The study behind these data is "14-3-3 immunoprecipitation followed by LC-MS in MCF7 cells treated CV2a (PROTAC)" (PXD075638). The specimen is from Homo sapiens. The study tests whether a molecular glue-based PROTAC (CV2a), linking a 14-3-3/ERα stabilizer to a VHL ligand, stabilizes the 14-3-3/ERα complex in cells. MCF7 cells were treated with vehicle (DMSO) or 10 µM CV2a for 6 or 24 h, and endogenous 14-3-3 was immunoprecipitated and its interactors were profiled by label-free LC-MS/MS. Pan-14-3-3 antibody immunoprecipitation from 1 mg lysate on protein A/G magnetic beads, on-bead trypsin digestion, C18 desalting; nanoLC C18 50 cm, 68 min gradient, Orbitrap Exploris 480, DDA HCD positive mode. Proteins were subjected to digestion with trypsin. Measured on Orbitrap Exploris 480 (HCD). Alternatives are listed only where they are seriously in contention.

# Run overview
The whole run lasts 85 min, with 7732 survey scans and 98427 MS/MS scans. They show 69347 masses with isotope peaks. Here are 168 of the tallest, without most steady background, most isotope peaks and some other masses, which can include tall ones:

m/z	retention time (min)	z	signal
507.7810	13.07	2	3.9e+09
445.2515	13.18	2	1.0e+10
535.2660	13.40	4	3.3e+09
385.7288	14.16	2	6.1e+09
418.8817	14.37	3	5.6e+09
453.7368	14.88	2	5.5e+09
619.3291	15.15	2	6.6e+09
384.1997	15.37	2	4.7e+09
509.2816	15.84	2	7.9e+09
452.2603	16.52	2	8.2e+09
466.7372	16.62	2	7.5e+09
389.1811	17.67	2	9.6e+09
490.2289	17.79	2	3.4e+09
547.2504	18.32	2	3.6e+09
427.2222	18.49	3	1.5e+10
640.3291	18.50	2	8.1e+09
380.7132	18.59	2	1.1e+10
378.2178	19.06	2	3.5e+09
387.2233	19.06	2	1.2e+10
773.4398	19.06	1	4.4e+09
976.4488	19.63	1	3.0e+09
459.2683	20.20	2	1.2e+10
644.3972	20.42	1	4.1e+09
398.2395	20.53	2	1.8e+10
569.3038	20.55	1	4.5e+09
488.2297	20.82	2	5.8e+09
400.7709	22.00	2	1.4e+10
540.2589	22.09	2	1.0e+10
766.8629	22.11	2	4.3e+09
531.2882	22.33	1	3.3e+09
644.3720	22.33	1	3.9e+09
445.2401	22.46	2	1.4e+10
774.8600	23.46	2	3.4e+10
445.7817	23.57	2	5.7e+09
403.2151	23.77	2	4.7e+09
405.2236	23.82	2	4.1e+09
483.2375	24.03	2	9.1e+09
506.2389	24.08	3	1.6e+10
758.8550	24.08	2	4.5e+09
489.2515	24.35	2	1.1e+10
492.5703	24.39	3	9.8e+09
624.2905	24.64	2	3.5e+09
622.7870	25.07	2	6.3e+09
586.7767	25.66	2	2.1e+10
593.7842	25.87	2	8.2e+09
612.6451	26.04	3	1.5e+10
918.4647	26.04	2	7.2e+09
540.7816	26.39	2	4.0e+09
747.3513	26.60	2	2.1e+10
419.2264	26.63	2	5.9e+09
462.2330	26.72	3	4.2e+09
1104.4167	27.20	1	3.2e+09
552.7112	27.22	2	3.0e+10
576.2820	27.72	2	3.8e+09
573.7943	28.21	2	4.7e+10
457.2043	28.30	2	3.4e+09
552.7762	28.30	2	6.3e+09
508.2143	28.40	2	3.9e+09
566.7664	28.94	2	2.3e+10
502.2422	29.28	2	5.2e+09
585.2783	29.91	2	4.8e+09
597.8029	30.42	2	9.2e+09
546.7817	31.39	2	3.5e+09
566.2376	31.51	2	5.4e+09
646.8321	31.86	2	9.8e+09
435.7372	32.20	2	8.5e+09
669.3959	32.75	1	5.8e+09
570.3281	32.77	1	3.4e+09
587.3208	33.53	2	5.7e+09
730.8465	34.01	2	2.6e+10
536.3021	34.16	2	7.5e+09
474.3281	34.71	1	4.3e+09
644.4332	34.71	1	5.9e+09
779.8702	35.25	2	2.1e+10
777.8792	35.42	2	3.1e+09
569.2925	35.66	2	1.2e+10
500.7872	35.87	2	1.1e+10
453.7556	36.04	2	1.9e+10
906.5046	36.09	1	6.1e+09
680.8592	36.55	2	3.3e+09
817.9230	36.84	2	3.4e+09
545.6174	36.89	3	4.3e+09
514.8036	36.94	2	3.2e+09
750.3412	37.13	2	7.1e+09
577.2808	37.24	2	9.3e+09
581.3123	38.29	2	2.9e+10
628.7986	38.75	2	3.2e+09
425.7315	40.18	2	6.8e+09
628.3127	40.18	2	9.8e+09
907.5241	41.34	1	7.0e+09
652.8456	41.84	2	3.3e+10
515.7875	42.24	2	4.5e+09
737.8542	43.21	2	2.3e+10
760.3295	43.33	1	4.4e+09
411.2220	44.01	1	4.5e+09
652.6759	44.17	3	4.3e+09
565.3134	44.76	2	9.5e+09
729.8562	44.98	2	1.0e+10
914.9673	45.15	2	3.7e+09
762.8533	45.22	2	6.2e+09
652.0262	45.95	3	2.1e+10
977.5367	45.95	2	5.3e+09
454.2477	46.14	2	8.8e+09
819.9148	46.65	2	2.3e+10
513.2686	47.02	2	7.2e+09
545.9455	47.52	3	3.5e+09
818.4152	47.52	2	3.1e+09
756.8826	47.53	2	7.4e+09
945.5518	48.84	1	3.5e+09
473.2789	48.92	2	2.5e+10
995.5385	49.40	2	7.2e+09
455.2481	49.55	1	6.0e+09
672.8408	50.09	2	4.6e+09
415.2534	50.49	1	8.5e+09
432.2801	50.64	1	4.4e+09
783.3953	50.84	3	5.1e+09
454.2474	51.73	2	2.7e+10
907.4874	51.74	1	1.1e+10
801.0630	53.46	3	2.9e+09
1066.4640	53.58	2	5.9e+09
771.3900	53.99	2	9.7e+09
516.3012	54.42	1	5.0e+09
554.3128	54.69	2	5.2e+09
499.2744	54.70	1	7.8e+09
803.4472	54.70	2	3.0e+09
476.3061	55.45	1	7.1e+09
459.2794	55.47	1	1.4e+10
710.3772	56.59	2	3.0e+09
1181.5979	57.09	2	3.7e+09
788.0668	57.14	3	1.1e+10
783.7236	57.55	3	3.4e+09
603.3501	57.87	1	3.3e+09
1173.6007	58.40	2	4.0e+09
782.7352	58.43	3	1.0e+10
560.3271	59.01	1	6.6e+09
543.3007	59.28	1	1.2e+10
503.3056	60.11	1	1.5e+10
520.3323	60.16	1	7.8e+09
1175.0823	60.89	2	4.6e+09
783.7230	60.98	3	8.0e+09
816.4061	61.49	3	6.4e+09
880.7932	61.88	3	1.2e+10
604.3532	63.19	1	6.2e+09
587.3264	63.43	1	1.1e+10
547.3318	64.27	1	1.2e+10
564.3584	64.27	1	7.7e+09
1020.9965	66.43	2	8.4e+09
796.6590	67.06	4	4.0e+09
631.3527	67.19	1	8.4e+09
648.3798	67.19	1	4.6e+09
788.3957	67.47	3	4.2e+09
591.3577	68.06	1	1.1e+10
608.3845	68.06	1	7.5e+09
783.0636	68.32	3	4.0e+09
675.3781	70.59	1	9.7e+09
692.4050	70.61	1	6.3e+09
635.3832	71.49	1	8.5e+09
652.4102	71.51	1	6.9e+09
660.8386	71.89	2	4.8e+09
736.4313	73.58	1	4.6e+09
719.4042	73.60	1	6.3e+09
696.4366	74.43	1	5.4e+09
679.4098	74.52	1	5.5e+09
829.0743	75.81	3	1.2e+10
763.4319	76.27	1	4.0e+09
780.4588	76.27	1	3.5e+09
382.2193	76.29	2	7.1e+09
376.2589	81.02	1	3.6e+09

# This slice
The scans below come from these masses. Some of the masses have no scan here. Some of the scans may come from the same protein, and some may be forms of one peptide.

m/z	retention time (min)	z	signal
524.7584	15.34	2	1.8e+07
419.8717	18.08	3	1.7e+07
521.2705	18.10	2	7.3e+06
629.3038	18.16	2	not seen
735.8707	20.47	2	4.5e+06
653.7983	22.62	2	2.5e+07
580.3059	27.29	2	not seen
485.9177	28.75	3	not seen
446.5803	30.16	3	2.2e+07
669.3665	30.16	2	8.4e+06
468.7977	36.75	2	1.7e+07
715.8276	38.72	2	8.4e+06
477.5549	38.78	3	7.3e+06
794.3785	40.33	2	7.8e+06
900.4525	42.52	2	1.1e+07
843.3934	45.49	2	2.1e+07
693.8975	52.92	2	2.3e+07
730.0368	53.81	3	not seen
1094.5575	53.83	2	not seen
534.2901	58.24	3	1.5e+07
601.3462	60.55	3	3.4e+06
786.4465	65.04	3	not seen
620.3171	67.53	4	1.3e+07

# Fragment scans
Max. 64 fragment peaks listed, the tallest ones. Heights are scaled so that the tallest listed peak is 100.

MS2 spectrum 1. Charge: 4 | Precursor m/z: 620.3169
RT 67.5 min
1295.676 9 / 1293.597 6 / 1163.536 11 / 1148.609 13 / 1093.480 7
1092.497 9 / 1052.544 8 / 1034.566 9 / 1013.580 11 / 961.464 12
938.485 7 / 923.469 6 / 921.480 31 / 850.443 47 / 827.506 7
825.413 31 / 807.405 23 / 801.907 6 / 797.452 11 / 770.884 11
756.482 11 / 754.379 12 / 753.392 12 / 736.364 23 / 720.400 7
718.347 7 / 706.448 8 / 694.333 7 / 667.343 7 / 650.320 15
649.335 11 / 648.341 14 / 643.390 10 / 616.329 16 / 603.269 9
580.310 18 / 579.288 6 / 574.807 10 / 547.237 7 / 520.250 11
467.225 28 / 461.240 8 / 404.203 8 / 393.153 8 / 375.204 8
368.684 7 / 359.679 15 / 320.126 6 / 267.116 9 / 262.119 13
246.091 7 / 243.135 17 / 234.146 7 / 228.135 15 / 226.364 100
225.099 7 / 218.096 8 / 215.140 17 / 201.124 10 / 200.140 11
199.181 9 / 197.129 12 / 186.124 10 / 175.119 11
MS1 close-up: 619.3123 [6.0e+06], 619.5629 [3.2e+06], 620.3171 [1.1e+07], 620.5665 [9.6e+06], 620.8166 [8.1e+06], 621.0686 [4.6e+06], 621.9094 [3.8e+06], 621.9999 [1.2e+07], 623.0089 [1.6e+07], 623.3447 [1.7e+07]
Marked peaks:
- 200.140: LN-CO internal
- 201.124: SL internal
- 215.140: LE-CO internal
- 218.096: NM-CO internal
- 225.099: b2
- 228.135: LN internal
- 234.146: y2
- 243.135: LE internal
- 246.091: NM internal
- 262.119: FN internal
- 368.684: b7-H2O^2
- 375.204: FNI internal
- 404.203: b8-H2O^2
- 461.240: y9^2
- 467.225: b4
- 574.807: y11^2
- 580.310: b5
- 616.329: y6
- 648.341: y12^2
- 649.335: b6-H2O
- 667.343: b6
- 736.364: b7-H2O
- 753.392: y7
- 754.379: b7
- 770.884: y14^2
- 807.405: b8-H2O
- 825.413: b8
- 850.443: y8
- 921.480: y9
- 1034.566: y10
- 1052.544: b10
- 1148.609: y11
- 1295.676: y12
Call: HSLEISSALNMFNIAPHGPDISK 99%

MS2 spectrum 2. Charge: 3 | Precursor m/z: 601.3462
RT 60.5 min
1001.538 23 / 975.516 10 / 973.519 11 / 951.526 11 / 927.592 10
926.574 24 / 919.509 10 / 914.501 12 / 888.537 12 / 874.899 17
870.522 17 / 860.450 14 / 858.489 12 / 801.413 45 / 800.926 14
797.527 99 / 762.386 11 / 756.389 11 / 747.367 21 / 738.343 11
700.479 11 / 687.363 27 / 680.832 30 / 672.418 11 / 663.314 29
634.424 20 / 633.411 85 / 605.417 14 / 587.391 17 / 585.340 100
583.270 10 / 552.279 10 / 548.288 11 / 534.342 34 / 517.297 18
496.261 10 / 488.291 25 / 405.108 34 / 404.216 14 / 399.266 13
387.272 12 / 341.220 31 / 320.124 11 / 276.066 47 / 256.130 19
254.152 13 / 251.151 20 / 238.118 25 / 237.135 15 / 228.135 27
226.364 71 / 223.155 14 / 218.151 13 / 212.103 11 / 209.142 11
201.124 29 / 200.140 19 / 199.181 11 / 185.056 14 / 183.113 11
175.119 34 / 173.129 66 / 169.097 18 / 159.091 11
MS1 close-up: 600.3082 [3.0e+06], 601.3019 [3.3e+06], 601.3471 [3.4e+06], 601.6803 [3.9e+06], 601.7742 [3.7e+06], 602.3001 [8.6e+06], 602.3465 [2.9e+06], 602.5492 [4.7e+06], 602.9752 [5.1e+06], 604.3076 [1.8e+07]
Marked peaks:
- 223.155: a2
- 238.118: PAS-H2O internal
- 251.151: b2
- 256.130: PAS internal
- 488.291: y4
- 534.342: b5
- 585.340: y5
- 605.417: a6
- 633.411: b6
- 801.413: y7
- 870.522: b9-H2O
- 888.537: b9
- 914.501: y8
- 1001.538: y9
Call: HIIGLVPASISEPPPFK 99%

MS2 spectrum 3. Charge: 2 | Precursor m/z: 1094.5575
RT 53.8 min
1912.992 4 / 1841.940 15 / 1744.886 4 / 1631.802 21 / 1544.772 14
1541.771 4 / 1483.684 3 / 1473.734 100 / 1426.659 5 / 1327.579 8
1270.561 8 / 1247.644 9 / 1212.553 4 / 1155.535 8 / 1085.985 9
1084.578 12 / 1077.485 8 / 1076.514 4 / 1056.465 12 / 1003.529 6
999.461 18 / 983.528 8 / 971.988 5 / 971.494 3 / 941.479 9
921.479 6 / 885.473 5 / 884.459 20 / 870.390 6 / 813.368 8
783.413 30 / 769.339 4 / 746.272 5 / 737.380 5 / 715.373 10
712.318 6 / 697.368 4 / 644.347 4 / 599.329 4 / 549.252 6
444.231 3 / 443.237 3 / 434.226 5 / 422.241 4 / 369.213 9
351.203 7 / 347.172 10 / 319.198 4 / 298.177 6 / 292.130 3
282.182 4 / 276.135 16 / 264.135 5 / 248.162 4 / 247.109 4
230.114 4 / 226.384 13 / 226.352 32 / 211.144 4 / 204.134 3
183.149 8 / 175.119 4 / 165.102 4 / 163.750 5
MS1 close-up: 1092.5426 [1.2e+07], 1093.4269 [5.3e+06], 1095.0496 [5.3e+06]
Marked peaks:
- 175.119: y1
- 183.149: PI-CO internal
- 211.144: PI internal
- 276.135: b2
- 282.182: API internal
- 298.177: PIS internal
- 347.172: b3
- 369.213: APIS internal
- 444.231: b4
- 599.329: y5
- 644.347: b6
- 697.368: b7-H2O
- 715.373: b7
- 737.380: y13^2
- 783.413: y7
- 884.459: y8
- 921.479: y17^2
- 941.479: b9
- 983.528: y9
- 1084.578: y10
- 1247.644: y11
- 1473.734: y13
- 1544.772: y14
- 1631.802: y15
- 1744.886: y16
- 1841.940: y17
- 1912.992: y18
Call: FQAPISAPEYTVTPSPQQAR 99%

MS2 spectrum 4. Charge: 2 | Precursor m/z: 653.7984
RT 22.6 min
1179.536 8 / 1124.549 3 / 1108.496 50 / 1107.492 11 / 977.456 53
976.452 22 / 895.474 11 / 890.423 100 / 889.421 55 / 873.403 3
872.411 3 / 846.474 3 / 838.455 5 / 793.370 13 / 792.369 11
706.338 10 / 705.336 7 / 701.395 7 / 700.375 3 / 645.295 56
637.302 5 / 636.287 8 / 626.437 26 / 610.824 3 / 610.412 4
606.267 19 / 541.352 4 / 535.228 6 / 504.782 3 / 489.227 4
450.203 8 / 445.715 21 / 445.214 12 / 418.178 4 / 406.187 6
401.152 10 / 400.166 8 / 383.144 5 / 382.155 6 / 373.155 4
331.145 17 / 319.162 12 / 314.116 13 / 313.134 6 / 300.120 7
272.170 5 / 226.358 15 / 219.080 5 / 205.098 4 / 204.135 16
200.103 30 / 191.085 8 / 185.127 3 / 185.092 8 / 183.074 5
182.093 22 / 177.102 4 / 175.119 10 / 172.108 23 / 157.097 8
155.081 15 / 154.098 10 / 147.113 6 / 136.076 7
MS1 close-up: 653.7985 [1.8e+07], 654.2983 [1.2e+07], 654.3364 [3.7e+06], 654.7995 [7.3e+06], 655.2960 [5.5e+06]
Marked peaks:
- 157.097: SP-CO internal
- 172.108: a2
- 175.119: y1
- 182.093: b2-H2O
- 183.074: b2-NH3
- 185.092: SP internal
- 191.085: MS-CO internal
- 200.103: b2
- 219.080: MS internal
- 313.134: b3-H2O
- 314.116: b3-NH3
- 331.145: b3
- 400.166: b4-H2O
- 401.152: b4-NH3
- 406.187: y3
- 418.178: b4
- 445.214: y8^2
- 535.228: y4
- 606.267: y5
- 705.336: y6
- 792.369: y7
- 889.421: y8
- 976.452: y9
- 1107.492: y10
Call: QAMSPSVAEC(+57.02)AR 99%

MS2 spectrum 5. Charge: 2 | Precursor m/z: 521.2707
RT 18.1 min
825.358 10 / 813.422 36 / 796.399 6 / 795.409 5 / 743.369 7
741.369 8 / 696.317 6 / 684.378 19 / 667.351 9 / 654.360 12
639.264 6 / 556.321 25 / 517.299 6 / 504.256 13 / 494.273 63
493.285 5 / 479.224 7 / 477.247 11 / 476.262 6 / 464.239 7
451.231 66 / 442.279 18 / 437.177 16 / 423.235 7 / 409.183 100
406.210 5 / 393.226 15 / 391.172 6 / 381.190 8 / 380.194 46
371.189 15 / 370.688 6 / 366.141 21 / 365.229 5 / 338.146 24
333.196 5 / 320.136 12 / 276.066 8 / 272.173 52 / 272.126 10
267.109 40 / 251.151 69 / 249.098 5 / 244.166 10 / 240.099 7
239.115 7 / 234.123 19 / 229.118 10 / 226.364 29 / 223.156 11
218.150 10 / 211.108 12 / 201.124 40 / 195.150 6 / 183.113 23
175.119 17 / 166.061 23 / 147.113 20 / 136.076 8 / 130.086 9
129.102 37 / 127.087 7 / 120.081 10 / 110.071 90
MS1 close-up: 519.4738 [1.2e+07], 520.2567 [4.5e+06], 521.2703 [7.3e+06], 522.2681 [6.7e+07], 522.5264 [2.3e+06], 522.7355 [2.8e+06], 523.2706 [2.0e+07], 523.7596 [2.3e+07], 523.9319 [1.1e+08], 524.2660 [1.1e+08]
Marked peaks:
- 175.119: y1
- 201.124: a2
- 211.108: b2-H2O
- 229.118: b2
- 272.173: y2
- 442.279: y4
- 556.321: y5
- 667.351: y6-NH3
- 684.378: y6
- 795.409: y7-H2O
- 796.399: y7-NH3
- 813.422: y7
Call: EVEQNGIPR 99%

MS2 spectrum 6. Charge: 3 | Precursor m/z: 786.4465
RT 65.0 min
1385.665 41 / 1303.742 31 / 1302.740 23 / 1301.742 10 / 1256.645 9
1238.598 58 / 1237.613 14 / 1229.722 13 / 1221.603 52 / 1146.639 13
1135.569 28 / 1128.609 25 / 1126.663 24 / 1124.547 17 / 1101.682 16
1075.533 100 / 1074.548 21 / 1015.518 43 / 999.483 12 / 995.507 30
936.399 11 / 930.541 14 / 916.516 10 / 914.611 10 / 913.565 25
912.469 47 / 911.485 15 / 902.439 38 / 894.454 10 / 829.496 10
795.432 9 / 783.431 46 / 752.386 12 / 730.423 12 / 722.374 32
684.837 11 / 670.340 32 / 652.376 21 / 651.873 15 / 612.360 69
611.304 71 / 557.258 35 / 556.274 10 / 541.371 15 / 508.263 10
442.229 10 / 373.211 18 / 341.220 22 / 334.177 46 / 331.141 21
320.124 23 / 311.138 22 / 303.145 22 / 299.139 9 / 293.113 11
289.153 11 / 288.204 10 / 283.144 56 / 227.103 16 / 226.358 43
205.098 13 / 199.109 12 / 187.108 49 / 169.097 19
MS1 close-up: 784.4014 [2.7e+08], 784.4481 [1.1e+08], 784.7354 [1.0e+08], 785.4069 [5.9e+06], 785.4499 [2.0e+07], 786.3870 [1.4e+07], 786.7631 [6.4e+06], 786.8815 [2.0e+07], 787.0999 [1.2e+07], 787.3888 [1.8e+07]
Marked peaks:
- 508.263: b9^2
- 541.371: y5
- 902.439: b8
- 1015.518: b9
- 1101.682: y10
- 1128.609: b10
- 1229.722: y11
- 1256.645: b11
Call: FSRPADLDLIQSTPFKPLALK 75%; none of these 25%

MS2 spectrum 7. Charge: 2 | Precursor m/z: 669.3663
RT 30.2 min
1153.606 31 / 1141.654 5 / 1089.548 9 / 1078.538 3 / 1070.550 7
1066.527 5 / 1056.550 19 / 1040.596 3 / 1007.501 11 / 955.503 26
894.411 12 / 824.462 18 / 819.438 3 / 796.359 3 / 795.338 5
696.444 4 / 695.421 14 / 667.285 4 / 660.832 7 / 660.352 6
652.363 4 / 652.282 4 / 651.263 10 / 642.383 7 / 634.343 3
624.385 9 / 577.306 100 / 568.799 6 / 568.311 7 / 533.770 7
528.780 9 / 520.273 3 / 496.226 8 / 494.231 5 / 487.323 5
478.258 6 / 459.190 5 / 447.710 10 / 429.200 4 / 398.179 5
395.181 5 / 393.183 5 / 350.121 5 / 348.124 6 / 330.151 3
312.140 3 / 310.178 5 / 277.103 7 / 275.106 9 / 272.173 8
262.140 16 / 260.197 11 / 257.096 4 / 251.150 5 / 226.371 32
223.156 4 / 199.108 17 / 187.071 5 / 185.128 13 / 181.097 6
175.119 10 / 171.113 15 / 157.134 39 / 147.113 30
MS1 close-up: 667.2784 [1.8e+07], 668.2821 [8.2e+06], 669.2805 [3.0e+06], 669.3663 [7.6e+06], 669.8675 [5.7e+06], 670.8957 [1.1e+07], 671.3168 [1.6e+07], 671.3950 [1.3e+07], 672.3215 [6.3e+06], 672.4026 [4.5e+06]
Marked peaks:
- 147.113: y1
- 157.134: a2
- 171.113: PT-CO internal
- 181.097: PT-H2O internal
- 185.128: b2
- 199.108: PT internal
- 260.197: y2
- 312.140: PTM-H2O internal
- 330.151: PTM internal
- 459.190: PTME internal
- 478.258: y8^2
- 487.323: y4
- 528.780: y9^2
- 577.306: y10^2
- 624.385: y5
- 667.285: PTMEAH internal
- 695.421: y6
- 824.462: y7
- 955.503: y8
- 1056.550: y9
- 1078.538: b10
- 1153.606: y10
Call: ALPTMEAHQVIK 99%

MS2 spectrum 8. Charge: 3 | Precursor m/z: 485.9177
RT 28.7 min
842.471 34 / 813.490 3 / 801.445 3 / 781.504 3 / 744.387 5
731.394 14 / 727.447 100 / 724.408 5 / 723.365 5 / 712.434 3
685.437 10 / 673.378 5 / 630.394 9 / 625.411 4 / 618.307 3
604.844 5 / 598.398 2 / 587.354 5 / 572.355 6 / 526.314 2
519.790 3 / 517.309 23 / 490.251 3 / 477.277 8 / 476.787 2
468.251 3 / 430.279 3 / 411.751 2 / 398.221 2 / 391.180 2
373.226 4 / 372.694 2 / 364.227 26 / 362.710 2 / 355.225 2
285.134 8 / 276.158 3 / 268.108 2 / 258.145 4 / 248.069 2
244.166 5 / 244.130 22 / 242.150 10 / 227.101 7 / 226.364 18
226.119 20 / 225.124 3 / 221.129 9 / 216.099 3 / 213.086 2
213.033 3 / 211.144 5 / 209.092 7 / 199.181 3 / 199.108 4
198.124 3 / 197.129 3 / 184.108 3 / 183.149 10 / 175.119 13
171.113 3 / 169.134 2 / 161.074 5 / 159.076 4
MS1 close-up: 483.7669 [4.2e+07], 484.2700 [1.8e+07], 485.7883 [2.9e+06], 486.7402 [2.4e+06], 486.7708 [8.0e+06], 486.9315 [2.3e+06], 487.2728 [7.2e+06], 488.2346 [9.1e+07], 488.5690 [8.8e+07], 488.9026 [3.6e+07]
Marked peaks:
- 175.119: y1
- 226.119: b3-CH4SO
- 362.710: y6^2
- 519.790: y10^2
- 587.354: y5
- 724.408: y6
Call: M(+15.99)AAAGAAATHLEVAR 35%; none of these 65%
Likely interfering peptide: KDPLSALAR (2+, m/z 485.79): b2 244.130, y4 430.279, y5 517.309, y6 630.394, y7 727.447, y8 842.471

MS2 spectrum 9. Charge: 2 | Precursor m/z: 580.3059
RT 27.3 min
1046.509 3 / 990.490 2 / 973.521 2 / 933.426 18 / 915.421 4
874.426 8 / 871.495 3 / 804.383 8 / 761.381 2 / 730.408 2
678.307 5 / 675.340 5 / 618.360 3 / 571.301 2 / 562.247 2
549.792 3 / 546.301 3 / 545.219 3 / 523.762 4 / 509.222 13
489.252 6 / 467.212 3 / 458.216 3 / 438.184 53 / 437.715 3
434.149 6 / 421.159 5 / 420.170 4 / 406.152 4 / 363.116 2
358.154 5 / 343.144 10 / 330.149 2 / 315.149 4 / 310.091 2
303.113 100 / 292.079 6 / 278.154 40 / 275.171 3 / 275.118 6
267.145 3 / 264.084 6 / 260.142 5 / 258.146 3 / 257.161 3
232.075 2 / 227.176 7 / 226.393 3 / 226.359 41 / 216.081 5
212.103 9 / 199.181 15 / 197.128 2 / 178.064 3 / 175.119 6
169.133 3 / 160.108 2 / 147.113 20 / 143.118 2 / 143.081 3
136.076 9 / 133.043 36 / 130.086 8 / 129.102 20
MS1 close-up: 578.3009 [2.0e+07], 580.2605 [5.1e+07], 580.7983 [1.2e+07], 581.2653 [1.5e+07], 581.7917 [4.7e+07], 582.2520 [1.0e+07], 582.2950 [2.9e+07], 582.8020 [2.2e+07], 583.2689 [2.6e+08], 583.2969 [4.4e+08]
Marked peaks:
- 175.119: y1
- 199.181: a2
- 227.176: b2
- 458.216: y7-H2O^2
- 467.212: y7^2
- 523.762: y8^2
- 546.301: y4
- 571.301: prec-H2O^2
- 675.340: y5
- 804.383: y6
- 915.421: y7-H2O
- 933.426: y7
- 1046.509: y8
Call: LLEEENKER 85%; none of these 15%

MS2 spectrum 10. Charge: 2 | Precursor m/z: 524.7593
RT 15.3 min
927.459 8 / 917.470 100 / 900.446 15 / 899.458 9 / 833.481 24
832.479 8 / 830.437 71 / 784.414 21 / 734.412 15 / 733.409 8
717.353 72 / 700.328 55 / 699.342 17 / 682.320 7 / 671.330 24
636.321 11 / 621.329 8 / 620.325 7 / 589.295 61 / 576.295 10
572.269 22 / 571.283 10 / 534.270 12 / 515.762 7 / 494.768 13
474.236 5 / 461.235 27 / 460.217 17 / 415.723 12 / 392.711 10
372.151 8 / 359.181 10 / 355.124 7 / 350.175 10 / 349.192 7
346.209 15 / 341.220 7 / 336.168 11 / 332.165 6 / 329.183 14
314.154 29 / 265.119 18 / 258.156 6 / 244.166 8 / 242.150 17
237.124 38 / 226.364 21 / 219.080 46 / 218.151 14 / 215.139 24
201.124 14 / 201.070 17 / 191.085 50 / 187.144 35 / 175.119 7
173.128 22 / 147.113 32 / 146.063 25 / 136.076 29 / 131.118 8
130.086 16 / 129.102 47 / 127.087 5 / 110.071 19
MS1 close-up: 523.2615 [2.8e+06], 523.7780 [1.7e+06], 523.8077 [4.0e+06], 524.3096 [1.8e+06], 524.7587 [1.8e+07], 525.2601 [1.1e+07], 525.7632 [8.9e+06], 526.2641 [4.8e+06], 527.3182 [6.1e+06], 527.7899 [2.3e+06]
Marked peaks:
- 129.102: y1-H2O
- 130.086: y1-NH3
- 147.113: y1
- 191.085: a2
- 201.070: b2-H2O
- 201.124: y2-NH3
- 218.151: y2
- 219.080: b2
- 242.150: LQ internal
- 314.154: b3-H2O
- 329.183: y3-NH3
- 332.165: b3
- 346.209: y3
- 350.175: y6-H2O^2
- 359.181: y6^2
- 372.151: QQD internal
- 415.723: y7^2
- 461.235: y4
- 571.283: y5-H2O
- 572.269: y5-NH3
- 589.295: y5
- 699.342: y6-H2O
- 700.328: y6-NH3
- 717.353: y6
- 830.437: y7
- 899.458: y8-H2O
- 900.446: y8-NH3
- 917.470: y8
Call: MSLQQDQAK 99%

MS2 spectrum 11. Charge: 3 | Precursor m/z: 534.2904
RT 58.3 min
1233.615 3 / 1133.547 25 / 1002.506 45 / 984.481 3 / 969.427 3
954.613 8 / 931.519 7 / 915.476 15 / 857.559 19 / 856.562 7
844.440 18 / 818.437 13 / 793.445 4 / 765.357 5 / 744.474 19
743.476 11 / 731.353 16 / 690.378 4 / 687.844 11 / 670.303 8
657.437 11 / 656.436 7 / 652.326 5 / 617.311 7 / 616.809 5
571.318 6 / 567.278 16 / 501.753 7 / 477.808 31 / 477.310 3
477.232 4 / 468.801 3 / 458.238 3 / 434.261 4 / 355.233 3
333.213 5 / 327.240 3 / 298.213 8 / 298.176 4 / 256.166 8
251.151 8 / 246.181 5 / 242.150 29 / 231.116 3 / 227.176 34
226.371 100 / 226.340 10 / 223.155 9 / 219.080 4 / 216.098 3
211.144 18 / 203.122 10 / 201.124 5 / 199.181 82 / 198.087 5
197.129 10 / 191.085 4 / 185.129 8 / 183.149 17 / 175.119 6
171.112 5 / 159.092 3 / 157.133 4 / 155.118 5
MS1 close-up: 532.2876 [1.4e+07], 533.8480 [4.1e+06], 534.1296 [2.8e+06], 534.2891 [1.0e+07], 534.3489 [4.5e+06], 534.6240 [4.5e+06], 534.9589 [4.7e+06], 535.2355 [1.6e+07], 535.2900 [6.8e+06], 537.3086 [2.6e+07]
Marked peaks:
- 157.133: LA-CO internal
- 171.112: AV internal
- 185.129: LA internal
- 191.085: MS-CO internal
- 199.181: a2
- 203.122: VM-CO internal
- 219.080: MS internal
- 227.176: b2
- 231.116: VM internal
- 242.150: AAV internal
- 246.181: y2
- 256.166: LAA internal
- 298.213: b3
- 333.213: y3
- 355.233: LAAV internal
- 434.261: y4
- 458.238: y8^2
- 501.753: y9^2
- 567.278: y10^2
- 571.318: y5
- 616.809: y11^2
- 617.311: y11^2+i
- 652.326: y12^2
- 687.844: y13^2
- 731.353: y6
- 844.440: y7
- 915.476: y8
- 984.481: y9-H2O
- 1002.506: y9
- 1133.547: y10
Call: LLAAVMSALC(+57.02)HTSVK 99%

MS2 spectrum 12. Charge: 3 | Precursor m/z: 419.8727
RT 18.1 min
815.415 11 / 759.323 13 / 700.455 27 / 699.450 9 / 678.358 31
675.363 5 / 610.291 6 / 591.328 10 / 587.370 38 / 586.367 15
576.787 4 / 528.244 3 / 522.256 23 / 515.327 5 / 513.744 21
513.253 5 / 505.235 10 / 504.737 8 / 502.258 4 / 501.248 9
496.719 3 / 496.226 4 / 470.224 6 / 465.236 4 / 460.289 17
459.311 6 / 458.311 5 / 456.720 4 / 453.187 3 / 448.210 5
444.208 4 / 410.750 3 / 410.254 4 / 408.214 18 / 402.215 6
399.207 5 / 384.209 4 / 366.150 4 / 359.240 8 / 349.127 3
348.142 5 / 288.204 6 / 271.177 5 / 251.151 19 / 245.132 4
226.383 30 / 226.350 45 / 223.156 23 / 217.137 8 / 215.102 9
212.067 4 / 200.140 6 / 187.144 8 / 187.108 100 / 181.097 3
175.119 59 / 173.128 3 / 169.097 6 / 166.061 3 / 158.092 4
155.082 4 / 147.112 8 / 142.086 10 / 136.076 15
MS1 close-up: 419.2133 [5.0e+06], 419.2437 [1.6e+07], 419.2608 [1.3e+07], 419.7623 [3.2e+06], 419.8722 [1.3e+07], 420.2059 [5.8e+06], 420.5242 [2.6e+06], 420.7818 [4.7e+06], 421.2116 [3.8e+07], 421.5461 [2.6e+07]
Marked peaks:
- 158.092: y1-NH3
- 175.119: y1
- 187.108: a2
- 215.102: b2
- 271.177: y2-NH3
- 288.204: y2
- 359.240: y3
- 366.150: NNH internal
- 399.207: y7-H2O^2
- 408.214: y7^2
- 453.187: NNHS internal
- 456.720: y8-NH3^2
- 460.289: y4
- 465.236: y8^2
- 513.253: y9-H2O^2
- 513.744: y9-NH3^2
- 522.256: y9^2
- 591.328: y5
- 678.358: y6
- 815.415: y7
Call: DVNNHSMTAIR 99%

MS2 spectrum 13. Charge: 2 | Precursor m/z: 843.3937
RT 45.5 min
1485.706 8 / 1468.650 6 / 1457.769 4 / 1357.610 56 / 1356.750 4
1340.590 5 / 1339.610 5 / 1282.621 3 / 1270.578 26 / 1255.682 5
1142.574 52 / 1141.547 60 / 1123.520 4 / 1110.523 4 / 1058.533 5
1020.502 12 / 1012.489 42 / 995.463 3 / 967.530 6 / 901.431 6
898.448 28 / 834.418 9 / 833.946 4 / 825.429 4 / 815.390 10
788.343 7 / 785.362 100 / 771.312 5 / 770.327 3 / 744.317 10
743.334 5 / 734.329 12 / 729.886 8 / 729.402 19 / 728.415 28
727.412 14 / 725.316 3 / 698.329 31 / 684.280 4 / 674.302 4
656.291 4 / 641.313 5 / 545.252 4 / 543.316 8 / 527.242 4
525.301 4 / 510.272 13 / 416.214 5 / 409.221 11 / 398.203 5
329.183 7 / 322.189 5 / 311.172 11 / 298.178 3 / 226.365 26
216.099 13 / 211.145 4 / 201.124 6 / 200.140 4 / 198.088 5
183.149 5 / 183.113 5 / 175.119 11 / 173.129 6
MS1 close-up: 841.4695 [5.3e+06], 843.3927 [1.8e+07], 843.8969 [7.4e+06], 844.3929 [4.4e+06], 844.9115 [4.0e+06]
Marked peaks:
- 173.129: a2
- 175.119: y1
- 183.113: b2-H2O
- 198.088: SQ-H2O internal
- 201.124: b2
- 216.099: SQ internal
- 311.172: b3-H2O
- 322.189: y2
- 329.183: b3
- 398.203: b4-H2O
- 409.221: y3
- 416.214: b4
- 510.272: y4
- 527.242: b5-H2O
- 545.252: b5
- 641.313: y5
- 656.291: b6-H2O
- 674.302: b6
- 698.329: y6
- 734.329: y13-H2O^2
- 743.334: y13^2
- 770.327: b7-H2O
- 771.312: b7-NH3
- 785.362: y7
- 788.343: b7
- 898.448: y8
- 901.431: b8
- 995.463: y9-NH3
- 1012.489: y9
- 1123.520: y10-H2O
- 1141.547: y10
- 1270.578: y11
- 1339.610: y12-H2O
- 1340.590: y12-NH3
- 1357.610: y12
- 1468.650: y13-NH3
Call: LSQSEENISGMTSFR 99%

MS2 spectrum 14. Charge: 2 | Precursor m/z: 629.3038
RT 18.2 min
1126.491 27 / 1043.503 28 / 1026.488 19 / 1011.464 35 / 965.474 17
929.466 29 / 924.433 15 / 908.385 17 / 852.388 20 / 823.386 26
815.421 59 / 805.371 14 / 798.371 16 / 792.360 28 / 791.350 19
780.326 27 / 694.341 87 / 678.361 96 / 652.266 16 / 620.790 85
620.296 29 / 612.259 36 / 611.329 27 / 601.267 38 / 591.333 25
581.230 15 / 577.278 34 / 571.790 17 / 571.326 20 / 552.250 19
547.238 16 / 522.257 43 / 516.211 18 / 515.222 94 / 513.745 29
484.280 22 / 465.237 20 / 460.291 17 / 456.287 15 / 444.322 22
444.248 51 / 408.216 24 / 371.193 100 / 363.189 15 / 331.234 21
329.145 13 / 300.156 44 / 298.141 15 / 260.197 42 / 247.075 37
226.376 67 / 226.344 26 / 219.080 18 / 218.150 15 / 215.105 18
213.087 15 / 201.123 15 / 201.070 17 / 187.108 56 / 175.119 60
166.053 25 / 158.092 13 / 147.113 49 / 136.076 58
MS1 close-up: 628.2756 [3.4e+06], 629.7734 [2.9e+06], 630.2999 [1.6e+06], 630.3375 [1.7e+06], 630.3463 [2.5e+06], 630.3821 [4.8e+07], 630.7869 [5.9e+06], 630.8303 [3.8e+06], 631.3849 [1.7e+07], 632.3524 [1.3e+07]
Same neutral mass as scan 12, in a different charge state and at about the same time. Shared peaks include scan 12's y1, y4, y5, y6, y7, y7^2, y8^2 and y9^2.
Marked peaks:
- 158.092: y1-NH3
- 175.119: y1
- 187.108: a2
- 215.105: b2
- 329.145: b3
- 408.216: y7^2
- 460.291: y4
- 465.237: y8^2
- 513.745: y9-NH3^2
- 522.257: y9^2
- 571.790: y10^2
- 591.333: y5
- 620.296: prec-H2O^2
- 620.790: prec-NH3^2
- 678.361: y6
- 815.421: y7
- 929.466: y8
- 1026.488: y9-NH3
- 1043.503: y9
Call: DVNNHSMTAIR 99%

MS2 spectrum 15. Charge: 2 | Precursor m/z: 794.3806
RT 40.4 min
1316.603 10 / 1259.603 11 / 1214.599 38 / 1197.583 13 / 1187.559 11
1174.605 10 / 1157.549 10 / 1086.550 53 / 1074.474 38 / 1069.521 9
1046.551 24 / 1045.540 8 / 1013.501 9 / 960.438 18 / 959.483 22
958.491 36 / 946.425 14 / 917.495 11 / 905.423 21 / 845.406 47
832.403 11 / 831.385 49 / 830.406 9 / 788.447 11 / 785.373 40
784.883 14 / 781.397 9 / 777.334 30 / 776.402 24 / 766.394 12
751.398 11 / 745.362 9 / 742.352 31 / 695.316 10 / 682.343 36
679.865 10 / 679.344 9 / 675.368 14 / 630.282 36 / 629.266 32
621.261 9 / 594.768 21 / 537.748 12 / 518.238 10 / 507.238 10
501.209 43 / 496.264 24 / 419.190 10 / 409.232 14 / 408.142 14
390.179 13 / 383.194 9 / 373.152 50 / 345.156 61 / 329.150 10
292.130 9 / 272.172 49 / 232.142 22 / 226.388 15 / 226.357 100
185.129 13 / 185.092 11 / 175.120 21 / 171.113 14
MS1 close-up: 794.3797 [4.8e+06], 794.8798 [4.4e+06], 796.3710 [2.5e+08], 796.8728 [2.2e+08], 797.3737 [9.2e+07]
Marked peaks:
- 171.113: b2
- 175.120: y1
- 383.194: b4-H2O
- 419.190: y3
- 537.748: y9^2
- 785.373: prec-H2O^2
- 831.385: y7
- 960.438: y8
- 1074.474: y9
- 1187.559: y10
- 1316.603: y11
Call: AVTELNEPLSN(+0.98)EDR 95%

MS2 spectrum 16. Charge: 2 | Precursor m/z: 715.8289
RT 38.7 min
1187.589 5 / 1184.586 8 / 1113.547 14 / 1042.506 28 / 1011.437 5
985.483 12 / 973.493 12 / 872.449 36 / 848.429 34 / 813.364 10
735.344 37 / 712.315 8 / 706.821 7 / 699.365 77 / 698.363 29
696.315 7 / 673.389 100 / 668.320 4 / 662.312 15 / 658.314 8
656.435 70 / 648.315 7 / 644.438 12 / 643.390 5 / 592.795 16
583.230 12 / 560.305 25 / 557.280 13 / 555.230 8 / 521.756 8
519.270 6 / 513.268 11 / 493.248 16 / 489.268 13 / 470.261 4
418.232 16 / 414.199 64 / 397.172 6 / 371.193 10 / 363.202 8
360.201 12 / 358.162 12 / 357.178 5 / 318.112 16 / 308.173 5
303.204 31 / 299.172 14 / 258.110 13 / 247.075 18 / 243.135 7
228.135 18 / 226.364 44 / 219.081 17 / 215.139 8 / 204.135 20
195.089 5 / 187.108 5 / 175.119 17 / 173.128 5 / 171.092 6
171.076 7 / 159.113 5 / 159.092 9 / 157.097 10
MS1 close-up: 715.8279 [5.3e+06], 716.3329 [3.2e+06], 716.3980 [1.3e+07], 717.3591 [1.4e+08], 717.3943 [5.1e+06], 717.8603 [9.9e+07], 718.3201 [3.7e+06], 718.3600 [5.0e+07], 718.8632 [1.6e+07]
Marked peaks:
- 159.092: imm W
- 175.119: y1
- 219.081: a2
- 247.075: b2
- 308.173: GHL internal
- 318.112: b3
- 493.248: y8^2
- 519.270: y4
- 521.756: y9^2
- 557.280: y10^2
- 583.230: b6
- 592.795: y11^2
- 648.315: y5
- 658.314: y12^2
- 668.320: a7
- 696.315: b7
- 706.821: prec-H2O^2
- 735.344: y6
- 848.429: y7
- 985.483: y8
- 1042.506: y9
- 1113.547: y10
- 1184.586: y11
Call: DMAAGHLSEAWSR 99%
Likely interfering peptide: IEDVTPIPSDSTR (2+, m/z 715.36): b2 243.135, b3 358.162, y3 363.202, y6 662.312, y8 872.449, y9 973.493, y11 1187.589

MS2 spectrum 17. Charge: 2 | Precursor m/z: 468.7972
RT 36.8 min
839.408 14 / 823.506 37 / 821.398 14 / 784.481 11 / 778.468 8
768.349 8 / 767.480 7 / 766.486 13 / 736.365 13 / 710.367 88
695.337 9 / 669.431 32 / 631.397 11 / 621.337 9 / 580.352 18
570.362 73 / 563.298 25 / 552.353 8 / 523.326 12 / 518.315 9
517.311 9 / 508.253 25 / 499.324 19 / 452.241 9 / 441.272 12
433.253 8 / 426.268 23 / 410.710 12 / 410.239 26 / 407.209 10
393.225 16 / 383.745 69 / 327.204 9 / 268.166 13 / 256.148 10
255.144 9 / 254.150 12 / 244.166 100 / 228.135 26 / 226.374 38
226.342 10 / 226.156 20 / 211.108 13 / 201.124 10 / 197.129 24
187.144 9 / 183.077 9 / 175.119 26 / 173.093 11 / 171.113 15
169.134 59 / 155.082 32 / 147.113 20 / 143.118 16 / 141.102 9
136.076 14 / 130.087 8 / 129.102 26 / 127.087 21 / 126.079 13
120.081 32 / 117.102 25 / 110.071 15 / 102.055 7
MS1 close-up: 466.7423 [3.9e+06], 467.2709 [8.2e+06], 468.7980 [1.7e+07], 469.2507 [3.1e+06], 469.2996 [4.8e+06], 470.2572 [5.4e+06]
Marked peaks:
- 129.102: y1-H2O
- 130.087: y1-NH3
- 143.118: a2
- 147.113: y1
- 171.113: b2
- 226.156: y2-H2O
- 244.166: y2
- 254.150: GPV internal
- 268.166: b3
- 327.204: AAAI internal
- 383.745: y8^2
- 410.239: PVAAA internal
- 499.324: y5
- 523.326: PVAAAI internal
- 552.353: a7
- 570.362: y6
- 580.352: b7
- 669.431: y7
- 766.486: y8
- 823.506: y9
Call: IGPVAAAIPK 99%

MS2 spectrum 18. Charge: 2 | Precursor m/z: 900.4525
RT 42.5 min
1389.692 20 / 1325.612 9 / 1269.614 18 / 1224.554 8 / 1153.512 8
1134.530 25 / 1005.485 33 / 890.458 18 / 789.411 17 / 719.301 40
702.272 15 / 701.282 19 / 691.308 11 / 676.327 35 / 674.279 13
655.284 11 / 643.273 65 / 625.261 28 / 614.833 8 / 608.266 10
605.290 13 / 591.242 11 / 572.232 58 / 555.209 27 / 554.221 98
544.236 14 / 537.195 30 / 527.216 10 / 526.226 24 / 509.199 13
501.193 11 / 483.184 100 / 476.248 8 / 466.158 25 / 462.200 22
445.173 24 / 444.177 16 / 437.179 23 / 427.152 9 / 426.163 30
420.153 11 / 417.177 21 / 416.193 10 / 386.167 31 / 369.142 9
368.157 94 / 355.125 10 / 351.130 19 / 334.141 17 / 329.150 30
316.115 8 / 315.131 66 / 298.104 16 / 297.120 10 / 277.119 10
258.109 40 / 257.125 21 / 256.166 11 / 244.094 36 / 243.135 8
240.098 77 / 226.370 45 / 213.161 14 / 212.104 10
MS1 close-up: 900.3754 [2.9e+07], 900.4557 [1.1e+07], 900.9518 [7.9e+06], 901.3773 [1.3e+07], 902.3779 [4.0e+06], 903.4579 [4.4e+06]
Marked peaks: none
Call: none found

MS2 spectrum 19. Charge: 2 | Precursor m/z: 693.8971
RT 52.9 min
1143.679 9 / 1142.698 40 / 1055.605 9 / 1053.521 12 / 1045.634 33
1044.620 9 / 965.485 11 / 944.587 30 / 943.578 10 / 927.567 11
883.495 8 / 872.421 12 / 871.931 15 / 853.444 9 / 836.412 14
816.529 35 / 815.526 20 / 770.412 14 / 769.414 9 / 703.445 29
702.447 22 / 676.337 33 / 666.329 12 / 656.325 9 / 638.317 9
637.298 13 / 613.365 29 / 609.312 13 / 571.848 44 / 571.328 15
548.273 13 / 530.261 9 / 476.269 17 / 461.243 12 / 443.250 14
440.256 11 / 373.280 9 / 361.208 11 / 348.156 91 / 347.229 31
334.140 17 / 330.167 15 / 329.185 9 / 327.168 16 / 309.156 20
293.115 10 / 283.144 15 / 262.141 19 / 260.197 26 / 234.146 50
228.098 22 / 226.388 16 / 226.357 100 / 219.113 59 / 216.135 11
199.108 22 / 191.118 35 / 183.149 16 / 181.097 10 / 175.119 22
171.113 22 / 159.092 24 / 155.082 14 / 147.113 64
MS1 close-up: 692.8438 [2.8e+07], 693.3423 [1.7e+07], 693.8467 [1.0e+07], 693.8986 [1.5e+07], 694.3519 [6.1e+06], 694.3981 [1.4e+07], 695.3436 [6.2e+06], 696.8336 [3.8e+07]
Marked peaks:
- 147.113: y1
- 228.098: b3-H2O
- 260.197: y2
- 373.280: y3
- 613.365: y11-NH3^2
- 702.447: y6
- 815.526: y7
- 943.578: y8
- 1044.620: y9
Call: GSTPTQISEIIIK 99%

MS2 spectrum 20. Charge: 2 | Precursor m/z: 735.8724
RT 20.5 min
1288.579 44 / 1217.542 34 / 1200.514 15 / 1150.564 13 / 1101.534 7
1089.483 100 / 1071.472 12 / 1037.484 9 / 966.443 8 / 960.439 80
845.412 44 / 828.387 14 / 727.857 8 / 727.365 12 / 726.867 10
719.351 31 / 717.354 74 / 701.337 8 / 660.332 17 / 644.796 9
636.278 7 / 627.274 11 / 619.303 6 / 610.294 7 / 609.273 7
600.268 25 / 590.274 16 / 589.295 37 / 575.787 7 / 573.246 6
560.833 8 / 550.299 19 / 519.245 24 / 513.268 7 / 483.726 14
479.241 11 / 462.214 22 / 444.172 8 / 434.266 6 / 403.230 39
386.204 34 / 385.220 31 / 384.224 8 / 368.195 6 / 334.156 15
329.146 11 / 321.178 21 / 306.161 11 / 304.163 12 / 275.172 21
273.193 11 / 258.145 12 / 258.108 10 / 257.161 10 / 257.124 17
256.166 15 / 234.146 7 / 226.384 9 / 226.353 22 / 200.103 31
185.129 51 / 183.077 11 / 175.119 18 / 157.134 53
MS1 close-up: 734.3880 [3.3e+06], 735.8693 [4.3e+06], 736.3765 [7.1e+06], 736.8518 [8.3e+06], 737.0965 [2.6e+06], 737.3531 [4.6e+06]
Marked peaks:
- 234.146: y2
- 321.178: y3
- 368.195: b3-NH3
- 385.220: b3
- 386.204: y7^2
- 434.266: y4
- 479.241: y8^2
- 483.726: b7^2
- 519.245: b8^2
- 575.787: b9^2
- 610.294: b10-H2O^2
- 619.303: b10^2
- 726.867: prec-H2O^2
- 727.365: prec-NH3^2
- 966.443: b7
- 1037.484: b8
- 1150.564: b9
Call: VREEWEHAISSK 98%
Likely interfering peptide: ALAQEDQGAGEVER (2+, m/z 736.85): y1 175.119, b2 185.129, b3 256.166, y2 304.163, b4 384.224, y3 403.230, b5 513.268, y5 589.295, y6 660.332, y7 717.354, y8 845.412, y9 960.439, y10 1089.483, y11 1217.542, y12 1288.579

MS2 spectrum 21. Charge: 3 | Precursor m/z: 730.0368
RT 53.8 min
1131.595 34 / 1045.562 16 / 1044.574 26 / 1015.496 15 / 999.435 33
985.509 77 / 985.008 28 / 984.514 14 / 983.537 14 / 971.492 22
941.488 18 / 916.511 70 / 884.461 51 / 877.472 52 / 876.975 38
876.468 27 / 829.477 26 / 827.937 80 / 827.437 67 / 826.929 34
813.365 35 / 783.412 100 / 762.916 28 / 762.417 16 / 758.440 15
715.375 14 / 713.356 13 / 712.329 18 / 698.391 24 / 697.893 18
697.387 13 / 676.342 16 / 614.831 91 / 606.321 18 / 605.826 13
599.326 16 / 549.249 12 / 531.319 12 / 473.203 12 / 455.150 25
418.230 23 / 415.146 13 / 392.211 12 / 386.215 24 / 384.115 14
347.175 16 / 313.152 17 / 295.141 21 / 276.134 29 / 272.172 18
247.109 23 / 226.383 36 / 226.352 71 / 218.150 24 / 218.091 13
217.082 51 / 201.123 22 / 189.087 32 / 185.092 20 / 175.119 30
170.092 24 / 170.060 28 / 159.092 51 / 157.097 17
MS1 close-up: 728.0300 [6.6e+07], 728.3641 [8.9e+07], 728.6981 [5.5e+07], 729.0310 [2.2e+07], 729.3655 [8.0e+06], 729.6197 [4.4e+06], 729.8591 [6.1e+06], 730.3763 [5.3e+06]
Same neutral mass as scan 3, at another charge and at about the same time. Recurring here: scan 3's b3, b7, b9, y1, y5, y7, y8 and y9.
Marked peaks:
- 175.119: y1
- 276.134: b2
- 347.175: b3
- 392.211: y7^2
- 599.326: y5
- 715.375: b7
- 783.412: y7
- 884.461: y8
- 941.488: b9
- 983.537: y9
Call: FQAPISAPEYTVTPSPQQAR 90%

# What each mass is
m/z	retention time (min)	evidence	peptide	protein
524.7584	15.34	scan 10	MSLQQDQAK	MYCBP2
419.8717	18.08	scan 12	DVNNHSMTAIR	MYCBP2
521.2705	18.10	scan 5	EVEQNGIPR	TMCC1
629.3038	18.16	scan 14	DVNNHSMTAIR	MYCBP2
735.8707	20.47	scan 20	VREEWEHAISSK	MYCBP2
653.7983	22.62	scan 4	QAMSPSVAEC(+57.02)AR	MYCBP2
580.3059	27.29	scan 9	LLEEENKER	MFF
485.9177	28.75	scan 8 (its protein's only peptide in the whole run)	M(+15.99)AAAGAAATHLEVAR (only a guess)	PIGS, if the peptide is right (rests on one peptide)
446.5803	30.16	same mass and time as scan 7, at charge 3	ALPTMEAHQVIK	MYCBP2
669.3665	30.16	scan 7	ALPTMEAHQVIK	MYCBP2
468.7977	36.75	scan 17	IGPVAAAIPK	MYCBP2
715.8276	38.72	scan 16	DMAAGHLSEAWSR	MYCBP2
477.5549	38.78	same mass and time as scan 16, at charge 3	DMAAGHLSEAWSR	MYCBP2
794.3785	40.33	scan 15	AVTELNEPLSN(+0.98)EDR	YWHAH
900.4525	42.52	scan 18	unlabelled	-
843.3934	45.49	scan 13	LSQSEENISGMTSFR	MYCBP2
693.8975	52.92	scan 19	GSTPTQISEIIIK	MYCBP2
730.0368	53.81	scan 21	FQAPISAPEYTVTPSPQQAR	MFF
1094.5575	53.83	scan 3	FQAPISAPEYTVTPSPQQAR	MFF
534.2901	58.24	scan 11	LLAAVMSALC(+57.02)HTSVK	MYCBP2
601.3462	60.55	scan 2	HIIGLVPASISEPPPFK	MYCBP2
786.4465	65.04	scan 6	FSRPADLDLIQSTPFKPLALK (uncertain)	MFF, if the peptide is right
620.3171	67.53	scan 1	HSLEISSALNMFNIAPHGPDISK	MYCBP2

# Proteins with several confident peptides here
- Scans 1, 2, 4, 7, 10, 11, 12, 13, 14, 16, 17, 19 and 20: 12 peptides of E3 ubiquitin-protein ligase MYCBP2 (MYCBP2, O75592). These scans cover residues 427-437, 1085-1101, 1587-1601, 1645-1659, 1956-1965, 2318-2326, 3021-3032, 3089-3111, 3334-3345, 3984-3995, 4165-4177 and 4181-4193 of its 4678 residues.
- Scans 3, 9 and 21: 2 peptides of Mitochondrial fission factor (MFF, Q9GZY8). These scans cover residues 188-207 and 309-317 of its 342 residues. Scan 6 may belong here too.